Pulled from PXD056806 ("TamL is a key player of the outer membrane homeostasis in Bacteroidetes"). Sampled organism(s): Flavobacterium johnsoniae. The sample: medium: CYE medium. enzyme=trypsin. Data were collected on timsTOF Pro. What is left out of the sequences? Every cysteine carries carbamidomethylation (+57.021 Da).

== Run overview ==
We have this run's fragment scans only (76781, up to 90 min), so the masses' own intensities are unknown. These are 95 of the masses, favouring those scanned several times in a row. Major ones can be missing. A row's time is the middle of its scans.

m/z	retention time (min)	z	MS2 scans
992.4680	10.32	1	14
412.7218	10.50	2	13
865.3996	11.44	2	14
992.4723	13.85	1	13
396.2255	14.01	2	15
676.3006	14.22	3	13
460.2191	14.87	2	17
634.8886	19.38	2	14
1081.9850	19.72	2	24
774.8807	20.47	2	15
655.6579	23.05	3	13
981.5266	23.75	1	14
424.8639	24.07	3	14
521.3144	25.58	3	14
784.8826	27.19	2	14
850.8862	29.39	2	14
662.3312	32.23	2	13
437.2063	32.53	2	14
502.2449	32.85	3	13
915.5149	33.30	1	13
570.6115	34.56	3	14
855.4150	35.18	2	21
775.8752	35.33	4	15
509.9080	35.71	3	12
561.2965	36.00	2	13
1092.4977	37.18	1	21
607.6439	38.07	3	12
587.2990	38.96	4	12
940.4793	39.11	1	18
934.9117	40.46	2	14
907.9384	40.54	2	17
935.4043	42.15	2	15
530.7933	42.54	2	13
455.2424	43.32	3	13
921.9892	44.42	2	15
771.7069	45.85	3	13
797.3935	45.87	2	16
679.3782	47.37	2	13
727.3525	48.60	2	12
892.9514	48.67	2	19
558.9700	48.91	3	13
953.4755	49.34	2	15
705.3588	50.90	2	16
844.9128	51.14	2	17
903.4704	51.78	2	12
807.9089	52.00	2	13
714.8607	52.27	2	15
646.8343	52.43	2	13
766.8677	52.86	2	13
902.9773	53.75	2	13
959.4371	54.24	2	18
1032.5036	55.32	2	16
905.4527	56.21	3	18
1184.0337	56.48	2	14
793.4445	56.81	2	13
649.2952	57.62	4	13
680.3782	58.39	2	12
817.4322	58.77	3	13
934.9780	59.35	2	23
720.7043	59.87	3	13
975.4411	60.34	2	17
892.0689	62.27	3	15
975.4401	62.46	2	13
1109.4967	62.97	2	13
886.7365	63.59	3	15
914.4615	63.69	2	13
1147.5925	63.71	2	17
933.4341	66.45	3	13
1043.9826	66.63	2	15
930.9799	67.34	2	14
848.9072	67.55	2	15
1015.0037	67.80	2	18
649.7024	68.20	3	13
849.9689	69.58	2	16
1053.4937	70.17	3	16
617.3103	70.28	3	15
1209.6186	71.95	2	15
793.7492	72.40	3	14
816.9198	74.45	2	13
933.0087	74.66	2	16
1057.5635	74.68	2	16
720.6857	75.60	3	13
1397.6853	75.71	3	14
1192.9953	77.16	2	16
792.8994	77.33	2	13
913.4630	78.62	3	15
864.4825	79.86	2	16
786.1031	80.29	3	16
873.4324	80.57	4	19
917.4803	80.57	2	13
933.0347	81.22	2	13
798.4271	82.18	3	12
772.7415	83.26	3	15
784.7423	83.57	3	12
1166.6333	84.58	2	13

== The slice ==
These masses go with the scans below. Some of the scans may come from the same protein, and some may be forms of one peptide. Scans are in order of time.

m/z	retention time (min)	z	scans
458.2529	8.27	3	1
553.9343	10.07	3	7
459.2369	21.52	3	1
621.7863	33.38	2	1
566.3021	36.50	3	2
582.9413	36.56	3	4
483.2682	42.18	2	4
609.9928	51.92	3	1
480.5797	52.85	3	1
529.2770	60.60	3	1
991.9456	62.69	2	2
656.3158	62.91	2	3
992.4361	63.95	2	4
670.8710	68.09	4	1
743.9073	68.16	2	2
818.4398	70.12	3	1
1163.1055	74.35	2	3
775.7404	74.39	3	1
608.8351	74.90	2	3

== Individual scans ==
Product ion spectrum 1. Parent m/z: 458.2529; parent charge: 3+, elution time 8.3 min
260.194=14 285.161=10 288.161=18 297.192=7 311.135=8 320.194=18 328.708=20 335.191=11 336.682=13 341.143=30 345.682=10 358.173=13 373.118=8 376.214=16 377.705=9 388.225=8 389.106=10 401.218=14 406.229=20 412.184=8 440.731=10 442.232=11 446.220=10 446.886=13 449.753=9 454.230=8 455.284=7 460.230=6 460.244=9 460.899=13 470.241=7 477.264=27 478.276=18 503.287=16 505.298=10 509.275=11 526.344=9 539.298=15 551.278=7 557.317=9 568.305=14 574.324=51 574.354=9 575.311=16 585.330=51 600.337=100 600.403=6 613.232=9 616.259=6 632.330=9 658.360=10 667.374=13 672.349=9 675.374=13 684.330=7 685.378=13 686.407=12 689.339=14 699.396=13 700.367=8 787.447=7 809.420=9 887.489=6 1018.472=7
Identified fragments: y4 at 406.23 | y5 at 477.26 | y6 at 574.32 | y7 at 689.34 | y9 at 887.49 | b5 at 585.33 | y3-NH3 at 288.16 | y4-H2O at 388.23 | y5-NH3 at 460.24 | b5-NH3 at 568.31 | b6-NH3 at 667.37
Candidate: NKKDVVDPATGTK (0.99)

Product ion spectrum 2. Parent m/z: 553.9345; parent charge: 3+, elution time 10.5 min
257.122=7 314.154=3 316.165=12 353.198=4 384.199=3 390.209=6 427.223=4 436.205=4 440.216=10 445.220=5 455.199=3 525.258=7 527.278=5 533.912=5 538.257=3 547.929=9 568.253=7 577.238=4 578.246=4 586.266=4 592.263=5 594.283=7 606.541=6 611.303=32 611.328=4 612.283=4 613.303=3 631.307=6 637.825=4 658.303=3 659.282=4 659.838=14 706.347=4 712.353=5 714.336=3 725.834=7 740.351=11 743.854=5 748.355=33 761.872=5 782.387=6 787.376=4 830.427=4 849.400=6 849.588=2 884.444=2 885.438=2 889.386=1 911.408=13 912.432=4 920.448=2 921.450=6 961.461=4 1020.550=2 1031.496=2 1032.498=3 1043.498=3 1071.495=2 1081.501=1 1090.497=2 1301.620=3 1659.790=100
Identified fragments: y5 at 611.30 | y6 at 748.36 | y7 at 849.40 | y8 at 920.45 | y12^2 at 631.31 | y13^3 at 440.22 | y15^2 at 761.87 | b7 at 612.28 | b8 at 740.35 | b10 at 912.43 | b11^2 at 525.26 | y13-NH3 at 1301.62 | b7-H2O at 594.28 | b11-H2O at 1031.50 | a8 at 712.35 | a10 at 884.44 | precursor-H2O^3 at 547.93 | precursor at 1659.79
Candidate: HGFGGVGQATHGQHNR (0.90)

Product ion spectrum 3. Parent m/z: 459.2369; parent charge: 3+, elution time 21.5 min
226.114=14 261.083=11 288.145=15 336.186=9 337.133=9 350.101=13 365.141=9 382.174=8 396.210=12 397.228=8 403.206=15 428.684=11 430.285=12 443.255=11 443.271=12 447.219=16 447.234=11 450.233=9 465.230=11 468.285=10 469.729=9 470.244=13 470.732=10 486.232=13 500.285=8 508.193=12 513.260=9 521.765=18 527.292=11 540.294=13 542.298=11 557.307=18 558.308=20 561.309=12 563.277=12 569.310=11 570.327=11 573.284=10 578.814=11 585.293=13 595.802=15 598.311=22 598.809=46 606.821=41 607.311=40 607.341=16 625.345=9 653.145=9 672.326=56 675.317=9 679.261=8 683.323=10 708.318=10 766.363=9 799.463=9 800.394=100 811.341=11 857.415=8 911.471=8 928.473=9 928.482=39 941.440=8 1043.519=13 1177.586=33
Identified fragments: y4 at 500.29 | y5 at 557.31 | y6 at 672.33 | y7 at 800.39 | y8 at 928.48 | y9^2 at 521.77 | y11^2 at 606.82 | y8-NH3 at 911.47 | y9-NH3^2 at 513.26 | y10-H2O^2 at 569.31 | y11-NH3^2 at 598.31 | b5-H2O at 558.31 | b9-H2O at 941.44 | internal NKQD at 486.23
Candidate: YGLNKQDGT[-18.0106]ELR (0.65); YGLNKQDGTE[-18.0106]LR (0.20)

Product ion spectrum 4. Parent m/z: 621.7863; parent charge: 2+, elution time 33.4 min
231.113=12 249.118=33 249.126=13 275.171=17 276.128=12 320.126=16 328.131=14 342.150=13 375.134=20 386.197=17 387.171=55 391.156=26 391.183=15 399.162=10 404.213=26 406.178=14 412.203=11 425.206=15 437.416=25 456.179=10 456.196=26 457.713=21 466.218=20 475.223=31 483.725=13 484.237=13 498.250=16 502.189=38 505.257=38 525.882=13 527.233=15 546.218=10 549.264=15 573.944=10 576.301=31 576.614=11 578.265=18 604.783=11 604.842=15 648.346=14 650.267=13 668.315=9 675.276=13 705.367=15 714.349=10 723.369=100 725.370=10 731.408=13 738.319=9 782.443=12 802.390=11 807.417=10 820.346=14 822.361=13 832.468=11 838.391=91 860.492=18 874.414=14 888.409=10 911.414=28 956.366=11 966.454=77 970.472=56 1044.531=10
Identified fragments: y2 at 275.17 | y3 at 404.21 | y4 at 505.26 | y5 at 576.30 | y6 at 723.37 | y7 at 838.39 | y8 at 966.45 | y8^2 at 483.73 | b6 at 738.32 | y3-H2O at 386.20 | y6-H2O at 705.37 | y8-NH3^2 at 475.22 | b3-H2O at 387.17 | b4-H2O at 502.19 | a2 at 249.13
Candidate: EFQDFATEQK (0.99)

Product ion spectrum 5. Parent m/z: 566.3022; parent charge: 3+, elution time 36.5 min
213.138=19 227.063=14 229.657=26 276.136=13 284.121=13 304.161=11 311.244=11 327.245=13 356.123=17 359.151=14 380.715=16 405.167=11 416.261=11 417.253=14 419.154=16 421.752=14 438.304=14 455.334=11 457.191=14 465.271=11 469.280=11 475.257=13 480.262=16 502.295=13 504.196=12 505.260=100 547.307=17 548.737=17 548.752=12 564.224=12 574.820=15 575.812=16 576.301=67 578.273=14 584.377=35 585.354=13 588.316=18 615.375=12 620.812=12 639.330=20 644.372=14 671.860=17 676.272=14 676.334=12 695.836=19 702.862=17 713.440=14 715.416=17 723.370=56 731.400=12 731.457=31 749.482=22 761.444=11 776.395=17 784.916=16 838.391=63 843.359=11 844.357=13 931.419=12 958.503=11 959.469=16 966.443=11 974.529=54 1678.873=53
Compared with scan 4, the neutral mass is about 454.33 Da heavier. Shared peaks include scan 4's y4, y5, y6, y7 and y8.
Identified fragments: y4 at 505.26 | y5 at 576.30 | y6 at 723.37 | y7 at 838.39 | y8 at 966.44 | y13^2 at 784.92 | b4 at 455.33 | b5 at 584.38 | b6 at 731.46 | b8 at 974.53 | y9-NH3^2 at 548.75 | y13-NH3^2 at 776.40 | b4-NH3 at 438.30 | b6-H2O at 713.44 | b10-NH3^2 at 588.32 | b12-H2O^2 at 702.86 | internal FQ at 276.14 | internal VVEF at 475.26
Candidate: KKVVEFQDFATEQK (0.99)

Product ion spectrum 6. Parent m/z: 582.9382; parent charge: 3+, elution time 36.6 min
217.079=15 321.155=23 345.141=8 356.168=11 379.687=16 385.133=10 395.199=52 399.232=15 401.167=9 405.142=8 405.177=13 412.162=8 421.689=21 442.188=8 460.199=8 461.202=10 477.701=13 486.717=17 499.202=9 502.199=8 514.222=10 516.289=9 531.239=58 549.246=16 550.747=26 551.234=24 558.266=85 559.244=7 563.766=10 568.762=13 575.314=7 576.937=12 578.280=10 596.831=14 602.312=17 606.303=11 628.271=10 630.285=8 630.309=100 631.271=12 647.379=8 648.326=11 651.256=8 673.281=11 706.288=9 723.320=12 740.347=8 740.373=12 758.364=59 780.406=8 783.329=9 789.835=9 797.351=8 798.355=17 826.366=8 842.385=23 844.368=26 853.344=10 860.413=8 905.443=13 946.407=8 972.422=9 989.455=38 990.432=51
Identified fragments: y3 at 395.20 | y4 at 558.27 | y7 at 842.39 | y7^2 at 421.69 | y8 at 989.46 | b4 at 460.20 | b5 at 531.24 | b6 at 630.31 | b7 at 758.36 | b7^2 at 379.69 | b8 at 905.44 | y2-NH3 at 321.16 | y8-NH3 at 972.42 | y8-NH3^2 at 486.72 | y9-NH3^2 at 550.75 | b4-H2O at 442.19 | b5-NH3 at 514.22 | b7-H2O at 740.35 | a6 at 602.31 | precursor-H2O^3 at 576.94 | internal TD at 217.08 | internal DDAV at 401.17
Candidate: KTDDAVQFNS[-18.0106]TYGYR (0.50); KTDDAVQFNST[-18.0106]YGYR (0.35)

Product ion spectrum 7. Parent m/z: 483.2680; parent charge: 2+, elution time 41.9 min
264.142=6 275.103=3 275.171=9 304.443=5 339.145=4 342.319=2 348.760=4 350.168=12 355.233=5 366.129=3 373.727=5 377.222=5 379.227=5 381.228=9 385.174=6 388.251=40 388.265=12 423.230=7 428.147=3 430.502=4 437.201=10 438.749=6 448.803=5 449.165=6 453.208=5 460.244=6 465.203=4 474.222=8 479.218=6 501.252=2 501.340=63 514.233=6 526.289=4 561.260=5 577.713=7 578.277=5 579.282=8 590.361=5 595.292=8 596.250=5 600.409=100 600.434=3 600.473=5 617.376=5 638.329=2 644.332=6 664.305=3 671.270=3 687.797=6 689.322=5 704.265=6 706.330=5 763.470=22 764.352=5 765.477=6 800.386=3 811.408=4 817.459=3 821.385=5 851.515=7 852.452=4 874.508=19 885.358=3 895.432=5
Identified fragments: y2 at 275.17 | y3 at 388.25 | y4 at 501.34 | y5 at 600.41 | y6 at 763.47 | b3 at 366.13 | b4 at 465.20 | b5 at 578.28 | y6-NH3^2 at 373.73 | b5-NH3 at 561.26 | a4 at 437.20 | internal SYV at 350.17 | internal IIQ at 355.23
Candidate: N[+0.9840]SYVIIQK (0.95)

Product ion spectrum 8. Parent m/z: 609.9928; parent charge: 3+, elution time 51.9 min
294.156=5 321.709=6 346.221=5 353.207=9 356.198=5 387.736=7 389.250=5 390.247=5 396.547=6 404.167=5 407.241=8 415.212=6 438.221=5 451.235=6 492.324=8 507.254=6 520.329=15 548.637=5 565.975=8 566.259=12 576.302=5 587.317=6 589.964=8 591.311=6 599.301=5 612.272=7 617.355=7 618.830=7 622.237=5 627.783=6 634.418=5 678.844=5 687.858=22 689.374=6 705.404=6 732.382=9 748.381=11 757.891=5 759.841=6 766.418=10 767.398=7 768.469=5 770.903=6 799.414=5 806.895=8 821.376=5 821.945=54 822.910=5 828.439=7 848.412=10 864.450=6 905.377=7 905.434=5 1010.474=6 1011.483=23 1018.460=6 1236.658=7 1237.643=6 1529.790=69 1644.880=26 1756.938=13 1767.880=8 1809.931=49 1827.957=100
Identified fragments: y3 at 389.25 | y5 at 617.36 | y6 at 732.38 | y8 at 1010.47 | y10 at 1236.66 | y10^2 at 618.83 | y13 at 1529.79 | y14^2 at 821.95 | y15 at 1756.94 | b4 at 356.20 | b7 at 705.40 | b7^2 at 353.21 | y7-H2O^2 at 415.21 | y11-NH3^2 at 678.84 | precursor at 1827.96 | internal GVH at 294.16 | internal IGVH at 407.24
Candidate: ANIGVHIIYDDDIKNK (0.50); ANIGVHLIYDDDIKNK (0.50)

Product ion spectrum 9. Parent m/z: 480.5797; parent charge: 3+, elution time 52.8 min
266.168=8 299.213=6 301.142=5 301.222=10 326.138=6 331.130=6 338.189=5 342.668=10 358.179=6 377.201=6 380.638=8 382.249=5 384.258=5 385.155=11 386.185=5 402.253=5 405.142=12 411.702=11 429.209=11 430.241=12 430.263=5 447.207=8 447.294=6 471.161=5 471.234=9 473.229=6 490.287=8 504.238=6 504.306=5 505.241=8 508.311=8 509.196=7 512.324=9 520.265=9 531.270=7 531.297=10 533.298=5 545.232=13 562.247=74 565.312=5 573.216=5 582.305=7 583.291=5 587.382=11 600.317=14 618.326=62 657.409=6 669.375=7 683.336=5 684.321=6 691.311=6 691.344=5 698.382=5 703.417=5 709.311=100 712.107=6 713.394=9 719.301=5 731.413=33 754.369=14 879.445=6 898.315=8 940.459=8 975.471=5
Identified fragments: y5 at 562.25 | y6 at 709.31 | y7^2 at 411.70 | b3 at 299.21 | b4 at 430.24 | b5 at 531.30 | b6 at 618.33 | b7 at 731.41 | y4-H2O at 429.21 | y6-H2O at 691.31 | b6-H2O at 600.32 | b7-H2O at 713.39 | a4 at 402.25 | a7 at 703.42
Candidate: KIGMTSIFDENGK (0.99)

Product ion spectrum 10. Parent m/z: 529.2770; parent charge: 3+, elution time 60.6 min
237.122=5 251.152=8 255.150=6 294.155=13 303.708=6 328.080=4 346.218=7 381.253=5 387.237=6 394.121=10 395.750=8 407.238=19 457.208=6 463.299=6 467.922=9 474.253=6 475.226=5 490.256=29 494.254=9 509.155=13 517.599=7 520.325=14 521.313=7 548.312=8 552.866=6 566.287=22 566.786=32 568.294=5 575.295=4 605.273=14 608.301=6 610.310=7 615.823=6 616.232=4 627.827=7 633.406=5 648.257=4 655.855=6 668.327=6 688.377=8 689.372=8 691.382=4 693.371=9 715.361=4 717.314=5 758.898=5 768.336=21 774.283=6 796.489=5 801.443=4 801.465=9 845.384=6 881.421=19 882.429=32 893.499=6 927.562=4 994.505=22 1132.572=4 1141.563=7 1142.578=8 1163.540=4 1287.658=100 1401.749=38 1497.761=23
Identified fragments: y4 at 490.26 | y5 at 605.27 | y6 at 768.34 | y7 at 881.42 | y8 at 994.51 | y9^2 at 566.29 | y10^2 at 615.82 | y11 at 1287.66 | y13-NH3 at 1497.76 | b6-NH3 at 575.30 | b7-NH3 at 688.38 | b8-NH3 at 801.47 | internal GVH at 294.16 | internal YDD at 394.12 | internal IGVH at 407.24 | internal VHII at 463.30
Candidate: ANIGVHIIYDDDIK (0.50); ANIGVHLIYDDDIK (0.50)

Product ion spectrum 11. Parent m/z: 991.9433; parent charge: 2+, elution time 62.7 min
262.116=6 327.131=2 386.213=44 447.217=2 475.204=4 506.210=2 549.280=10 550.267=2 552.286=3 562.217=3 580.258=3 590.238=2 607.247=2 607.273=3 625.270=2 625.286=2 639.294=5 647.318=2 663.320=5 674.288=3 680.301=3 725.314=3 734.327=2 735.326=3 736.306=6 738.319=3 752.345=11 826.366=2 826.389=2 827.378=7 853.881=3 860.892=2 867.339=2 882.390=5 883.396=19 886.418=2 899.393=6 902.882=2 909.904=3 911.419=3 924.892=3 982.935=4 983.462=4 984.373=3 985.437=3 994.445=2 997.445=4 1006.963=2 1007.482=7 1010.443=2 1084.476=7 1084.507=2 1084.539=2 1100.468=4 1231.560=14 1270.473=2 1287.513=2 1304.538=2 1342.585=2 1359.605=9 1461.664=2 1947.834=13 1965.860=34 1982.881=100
Identified fragments: y3 at 386.21 | y4 at 549.28 | y5 at 663.32 | y6 at 826.39 | y7 at 883.40 | y8 at 997.45 | y9 at 1084.48 | y10 at 1231.56 | y11 at 1359.61 | y11^2 at 680.30 | b2 at 262.12 | b6 at 752.35 | b7 at 899.39 | b9 at 1100.47 | y10-H2O^2 at 607.27 | y11-NH3 at 1342.59 | y15-NH3^2 at 909.90 | b4-NH3 at 506.21 | b5-NH3 at 607.25 | b6-H2O at 734.33 | b7-NH3 at 882.39 | precursor-H2O^2 at 982.94 | precursor at 1982.88
Candidate: FNFNTQFSNGYNYPNR (0.99)

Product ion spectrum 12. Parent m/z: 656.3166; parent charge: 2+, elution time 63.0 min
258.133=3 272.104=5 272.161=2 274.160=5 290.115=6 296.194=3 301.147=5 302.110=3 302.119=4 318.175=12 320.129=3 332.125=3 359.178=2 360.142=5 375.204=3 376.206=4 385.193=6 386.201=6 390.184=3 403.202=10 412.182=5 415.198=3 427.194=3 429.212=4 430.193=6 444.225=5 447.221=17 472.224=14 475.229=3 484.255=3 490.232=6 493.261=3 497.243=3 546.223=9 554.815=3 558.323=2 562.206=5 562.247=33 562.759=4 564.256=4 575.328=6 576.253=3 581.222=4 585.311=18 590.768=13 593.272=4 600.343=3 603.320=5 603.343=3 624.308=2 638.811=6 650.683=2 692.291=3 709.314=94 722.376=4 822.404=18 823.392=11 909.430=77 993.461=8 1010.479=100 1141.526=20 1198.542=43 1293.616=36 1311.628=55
Compared with scan 9, this peptide measures about 128.10 Da lighter. Shared peaks include that scan's y5 and y6. Moved by the same mass: scan 9's b5 to 403.20 (b4 here), b6 to 490.23 (b5 here), b7 to 603.32 (b6 here).
Identified fragments: y3 at 318.18 | y4 at 447.22 | y5 at 562.25 | y6 at 709.31 | y7 at 822.40 | y8 at 909.43 | y9 at 1010.48 | y10 at 1141.53 | y11 at 1198.54 | b4 at 403.20 | b5 at 490.23 | b6 at 603.32 | y3-NH3 at 301.15 | y4-H2O at 429.21 | y4-NH3 at 430.19 | y6-NH3 at 692.29 | y9-NH3 at 993.46 | y10-NH3^2 at 562.76 | y11-H2O^2 at 590.77 | b4-H2O at 385.19 | b5-H2O at 472.22 | b6-H2O at 585.31 | a3 at 274.16 | a4 at 375.20 | precursor at 1311.63 | internal GMT at 290.12 | internal MTS-H2O at 302.12 | internal MTS at 320.13
Candidate: IGMTSIFDENGK (0.99)

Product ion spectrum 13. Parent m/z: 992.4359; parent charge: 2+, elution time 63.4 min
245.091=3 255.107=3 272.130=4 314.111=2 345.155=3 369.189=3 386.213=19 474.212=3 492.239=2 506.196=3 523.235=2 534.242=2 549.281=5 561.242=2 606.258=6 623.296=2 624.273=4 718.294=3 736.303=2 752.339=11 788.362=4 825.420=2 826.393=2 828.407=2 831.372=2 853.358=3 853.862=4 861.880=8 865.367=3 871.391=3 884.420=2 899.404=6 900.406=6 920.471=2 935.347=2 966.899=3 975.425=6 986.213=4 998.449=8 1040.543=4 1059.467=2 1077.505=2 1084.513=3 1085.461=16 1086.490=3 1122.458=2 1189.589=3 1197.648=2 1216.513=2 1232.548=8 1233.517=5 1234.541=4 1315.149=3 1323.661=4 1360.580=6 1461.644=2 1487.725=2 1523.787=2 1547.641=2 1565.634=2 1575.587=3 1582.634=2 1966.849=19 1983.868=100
Against scan 11, the neutral mass is about 0.99 Da heavier. Shared peaks include that scan's b6, b7, y3, y4 and y6. Shifted by that mass: that scan's y8 to 998.45, y9 to 1085.46, y10 to 1232.55, y11 to 1360.58.
Identified fragments: y3 at 386.21 | y4 at 549.28 | y6 at 826.39 | y8 at 998.45 | y9 at 1085.46 | y10 at 1232.55 | y11 at 1360.58 | y12 at 1461.64 | y14^2 at 861.88 | b4 at 523.24 | b5 at 624.27 | b6 at 752.34 | b7 at 899.40 | y2-NH3 at 272.13 | y3-NH3 at 369.19 | y14-NH3^2 at 853.36 | b2-NH3 at 245.09 | b4-NH3 at 506.20 | b5-H2O at 606.26 | precursor at 1983.87 | y14-NH3^2+i at 853.86 | b7+i at 900.41
Candidate: FNFNTQFSN[+0.9840]GYNYPNR (0.90)

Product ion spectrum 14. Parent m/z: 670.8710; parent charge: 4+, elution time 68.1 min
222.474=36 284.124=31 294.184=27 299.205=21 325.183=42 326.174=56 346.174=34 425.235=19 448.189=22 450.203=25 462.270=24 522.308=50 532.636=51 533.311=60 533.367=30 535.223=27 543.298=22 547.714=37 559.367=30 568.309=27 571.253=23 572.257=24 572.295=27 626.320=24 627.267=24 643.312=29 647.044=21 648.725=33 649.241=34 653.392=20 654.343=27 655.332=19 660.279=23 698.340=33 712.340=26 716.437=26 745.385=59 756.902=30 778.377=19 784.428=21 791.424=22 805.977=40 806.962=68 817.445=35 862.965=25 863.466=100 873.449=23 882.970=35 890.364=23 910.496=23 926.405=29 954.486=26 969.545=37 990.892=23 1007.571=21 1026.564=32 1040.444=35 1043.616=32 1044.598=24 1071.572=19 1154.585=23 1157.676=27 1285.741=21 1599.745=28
Identified fragments: y7 at 817.45 | y9 at 1043.62 | y9^2 at 522.31 | y15^2 at 863.47 | b3 at 299.21 | b4 at 462.27 | b5 at 533.31 | b7 at 745.39 | y9-NH3 at 1026.56 | b12-NH3^2 at 626.32 | internal APD at 284.12 | internal PTQQI at 568.31
Candidate: KAVYAPDPLDPTQQILIEEGQKVK (0.90)

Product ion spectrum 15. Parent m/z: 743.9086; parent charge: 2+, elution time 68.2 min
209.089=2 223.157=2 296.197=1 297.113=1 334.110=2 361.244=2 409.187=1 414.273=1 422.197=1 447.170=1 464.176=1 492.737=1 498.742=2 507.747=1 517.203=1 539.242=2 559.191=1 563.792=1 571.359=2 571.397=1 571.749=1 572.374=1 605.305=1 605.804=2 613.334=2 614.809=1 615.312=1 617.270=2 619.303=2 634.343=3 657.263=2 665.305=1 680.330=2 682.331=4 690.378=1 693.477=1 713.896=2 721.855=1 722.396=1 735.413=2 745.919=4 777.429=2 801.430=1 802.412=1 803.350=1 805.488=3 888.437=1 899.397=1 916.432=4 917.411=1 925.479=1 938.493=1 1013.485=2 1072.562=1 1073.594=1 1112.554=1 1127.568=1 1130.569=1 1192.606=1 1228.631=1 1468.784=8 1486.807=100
Identified fragments: y3 at 361.24 | y7 at 805.49 | b5 at 682.33 | b7 at 916.43 | b8 at 1013.49 | b9^2 at 563.79 | b5-NH3 at 665.31 | b7-NH3 at 899.40 | b10-H2O^2 at 605.31 | b10-NH3^2 at 605.80 | a7 at 888.44 | precursor at 1486.81
Candidate: NRTFYFSPITLK (0.90)

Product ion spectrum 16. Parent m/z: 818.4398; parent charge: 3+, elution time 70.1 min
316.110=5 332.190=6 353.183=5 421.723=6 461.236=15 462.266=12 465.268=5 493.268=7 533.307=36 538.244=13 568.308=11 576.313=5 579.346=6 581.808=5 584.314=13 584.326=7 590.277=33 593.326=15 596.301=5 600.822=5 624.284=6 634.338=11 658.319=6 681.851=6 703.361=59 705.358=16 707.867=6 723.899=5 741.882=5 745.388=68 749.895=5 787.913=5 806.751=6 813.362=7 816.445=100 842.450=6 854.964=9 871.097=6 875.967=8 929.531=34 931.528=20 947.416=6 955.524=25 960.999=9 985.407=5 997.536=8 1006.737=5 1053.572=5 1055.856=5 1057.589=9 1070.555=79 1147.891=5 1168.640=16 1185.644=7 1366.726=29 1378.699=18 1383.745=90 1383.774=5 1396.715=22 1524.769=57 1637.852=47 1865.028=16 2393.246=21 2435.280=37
Compared with scan 14, this peptide measures about 227.16 Da lighter. Recurring here: that scan's b4, b5 and b7. Moved by the same mass, divided by the ion's charge: scan 14's y7 to 590.28 (y5 here), y9 to 816.45 (y7 here), y15^2 to 749.90 (y13^2 here).
Identified fragments: y3 at 332.19 | y4 at 461.24 | y5 at 590.28 | y6 at 703.36 | y7 at 816.45 | y8 at 929.53 | y8^2 at 465.27 | y9 at 1057.59 | y10 at 1185.64 | y10^2 at 593.33 | y12 at 1383.75 | y13^2 at 749.90 | y15^2 at 854.96 | y17^2 at 961.00 | b4 at 462.27 | b5 at 533.31 | b7 at 745.39 | b8 at 842.45 | b8^2 at 421.72 | b9 at 955.52 | b10 at 1070.56 | b13 at 1396.72 | b14 at 1524.77 | b15 at 1637.85 | b16^2 at 875.97 | y10-H2O^2 at 584.33 | y12-NH3 at 1366.73 | b13-H2O at 1378.70 | internal PTQQI at 568.31
Candidate: KAVYAPDPLDPTQQILIEEGQK (0.99)

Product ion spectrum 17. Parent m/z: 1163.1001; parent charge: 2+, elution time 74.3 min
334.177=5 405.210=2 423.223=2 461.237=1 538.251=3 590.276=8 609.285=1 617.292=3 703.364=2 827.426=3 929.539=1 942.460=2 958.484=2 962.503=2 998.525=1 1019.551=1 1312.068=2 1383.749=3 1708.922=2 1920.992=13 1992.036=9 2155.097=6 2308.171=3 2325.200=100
Relative to scan 16, the neutral mass is about 128.11 Da lighter. The peaks in common include scan 16's y4, y5, y6, y8 and y12. Shifted by that mass: scan 16's b9 to 827.43 (b8 here), b10 to 942.46 (b9 here).
Identified fragments: y4 at 461.24 | y5 at 590.28 | y6 at 703.36 | y8 at 929.54 | y12 at 1383.75 | y15 at 1708.92 | y17 at 1920.99 | y18 at 1992.04 | y19 at 2155.10 | b3 at 334.18 | b4 at 405.21 | b6 at 617.29 | b8 at 827.43 | b9 at 942.46 | precursor at 2325.20 | internal PDPL at 423.22 | internal PDPLD at 538.25
Candidate: AVYAPDPLDPTQQILIEEGQK (0.99)

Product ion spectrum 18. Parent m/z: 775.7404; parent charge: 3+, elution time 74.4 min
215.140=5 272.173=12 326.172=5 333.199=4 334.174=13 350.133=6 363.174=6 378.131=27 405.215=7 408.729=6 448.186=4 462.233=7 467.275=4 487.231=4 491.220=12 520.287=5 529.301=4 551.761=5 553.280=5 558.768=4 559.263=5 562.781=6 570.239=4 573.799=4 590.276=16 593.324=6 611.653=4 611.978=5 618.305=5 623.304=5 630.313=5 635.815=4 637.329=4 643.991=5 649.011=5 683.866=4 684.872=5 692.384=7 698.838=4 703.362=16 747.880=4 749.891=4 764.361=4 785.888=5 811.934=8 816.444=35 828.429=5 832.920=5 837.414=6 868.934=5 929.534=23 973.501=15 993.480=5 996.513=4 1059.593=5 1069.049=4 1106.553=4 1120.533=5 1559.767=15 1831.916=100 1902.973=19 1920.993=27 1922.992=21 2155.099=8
Same neutral mass as scan 17, in a different charge state and at about the same time. Shared peaks include that scan's b3, b4, y5, y6, y8, y17 and y19.
Identified fragments: y5 at 590.28 | y6 at 703.36 | y7 at 816.44 | y7^2 at 408.73 | y8 at 929.53 | y9^2 at 529.30 | y10^2 at 593.32 | y12^2 at 692.38 | y13^2 at 749.89 | y17 at 1920.99 | y18^2 at 996.51 | y19 at 2155.10 | b3 at 334.17 | b4 at 405.22 | y9-H2O^2 at 520.29 | y12-NH3^2 at 683.87 | y17-H2O at 1902.97 | y19-H2O^2 at 1069.05 | internal DPL at 326.17
Candidate: AVYAPDPLDPTQQILIEEGQK (0.99)

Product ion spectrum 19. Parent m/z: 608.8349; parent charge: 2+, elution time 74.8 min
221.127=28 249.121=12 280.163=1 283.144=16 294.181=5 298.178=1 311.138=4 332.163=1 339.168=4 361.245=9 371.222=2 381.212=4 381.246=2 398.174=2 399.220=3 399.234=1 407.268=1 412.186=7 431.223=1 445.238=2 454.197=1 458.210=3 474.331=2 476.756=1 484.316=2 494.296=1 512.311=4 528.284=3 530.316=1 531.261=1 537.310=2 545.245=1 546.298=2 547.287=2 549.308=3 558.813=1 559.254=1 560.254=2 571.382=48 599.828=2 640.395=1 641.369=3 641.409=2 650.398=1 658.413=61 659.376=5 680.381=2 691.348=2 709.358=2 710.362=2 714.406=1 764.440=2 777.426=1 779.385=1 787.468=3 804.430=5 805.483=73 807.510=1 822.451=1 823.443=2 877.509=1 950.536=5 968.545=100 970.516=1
Relative to scan 15, the neutral mass is about 270.15 Da lighter. Recurring here: scan 15's y3 and y7. Shifted by that mass: that scan's b5 to 412.19 (b3 here).
Identified fragments: y3 at 361.25 | y4 at 474.33 | y5 at 571.38 | y6 at 658.41 | y7 at 805.48 | y8 at 968.55 | b2 at 249.12 | b3 at 412.19 | b4 at 559.25 | y7-H2O at 787.47 | y8-H2O at 950.54 | y9-H2O^2 at 549.31 | a2 at 221.13 | a4 at 531.26 | precursor-H2O^2 at 599.83 | internal SPI-H2O at 280.16 | internal FY-CO at 283.14 | internal SPI at 298.18 | internal FY at 311.14 | internal FSP at 332.16 | internal YFS at 398.17 | internal FYF at 458.21
Candidate: TFYFSPITLK (0.99)

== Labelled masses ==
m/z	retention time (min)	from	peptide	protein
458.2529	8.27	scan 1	NKKDVVDPATGTK	DUF3078 domain-containing protein (A5FJS1)
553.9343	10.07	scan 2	HGFGGVGQATHGQHNR	rplC
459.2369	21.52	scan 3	YGLNKQDGT[-18.0106]ELR (site uncertain)	DUF3078 domain-containing protein (A5FJS1)
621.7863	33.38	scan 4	EFQDFATEQK	rplC
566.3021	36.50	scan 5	KKVVEFQDFATEQK	rplC
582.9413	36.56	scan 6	KTDDAVQFNS[-18.0106]TYGYR (site uncertain)	DUF3078 domain-containing protein (A5FJS1)
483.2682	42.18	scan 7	N[+0.9840]SYVIIQK	rplC
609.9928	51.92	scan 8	ANIGVHIIYDDDIKNK (I or L uncertain)	DUF3078 domain-containing protein (A5FJS1)
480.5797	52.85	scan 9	KIGMTSIFDENGK	rplC
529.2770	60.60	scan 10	ANIGVHIIYDDDIK (I or L uncertain)	DUF3078 domain-containing protein (A5FJS1)
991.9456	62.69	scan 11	FNFNTQFSNGYNYPNR	DUF3078 domain-containing protein (A5FJS1)
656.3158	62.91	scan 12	IGMTSIFDENGK	rplC
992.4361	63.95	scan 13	FNFNTQFSN[+0.9840]GYNYPNR	DUF3078 domain-containing protein (A5FJS1)
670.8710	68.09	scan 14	KAVYAPDPLDPTQQILIEEGQKVK	DUF3078 domain-containing protein (A5FJS1)
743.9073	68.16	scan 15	NRTFYFSPITLK	DUF3078 domain-containing protein (A5FJS1)
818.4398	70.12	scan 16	KAVYAPDPLDPTQQILIEEGQK	DUF3078 domain-containing protein (A5FJS1)
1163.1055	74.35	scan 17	AVYAPDPLDPTQQILIEEGQK	DUF3078 domain-containing protein (A5FJS1)
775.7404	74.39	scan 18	AVYAPDPLDPTQQILIEEGQK	DUF3078 domain-containing protein (A5FJS1)
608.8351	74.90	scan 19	TFYFSPITLK	DUF3078 domain-containing protein (A5FJS1)

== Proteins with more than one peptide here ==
- Scans 1, 3, 6, 8, 10, 11, 13, 14, 15, 16, 17, 18 and 19: 11 peptides of DUF3078 domain-containing protein (Fjoh_1522, A5FJS1). These scans cover residues 93-119, 132-147, 174-185, 204-227 and 283-309 of its 333 residues.
- Scans 2, 4, 5, 7, 9 and 12: 6 peptides of Large ribosomal subunit protein uL3 (rplC, A5FMY1). These scans cover residues 8-20, 77-90, 124-139 and 198-205 of its 205 residues.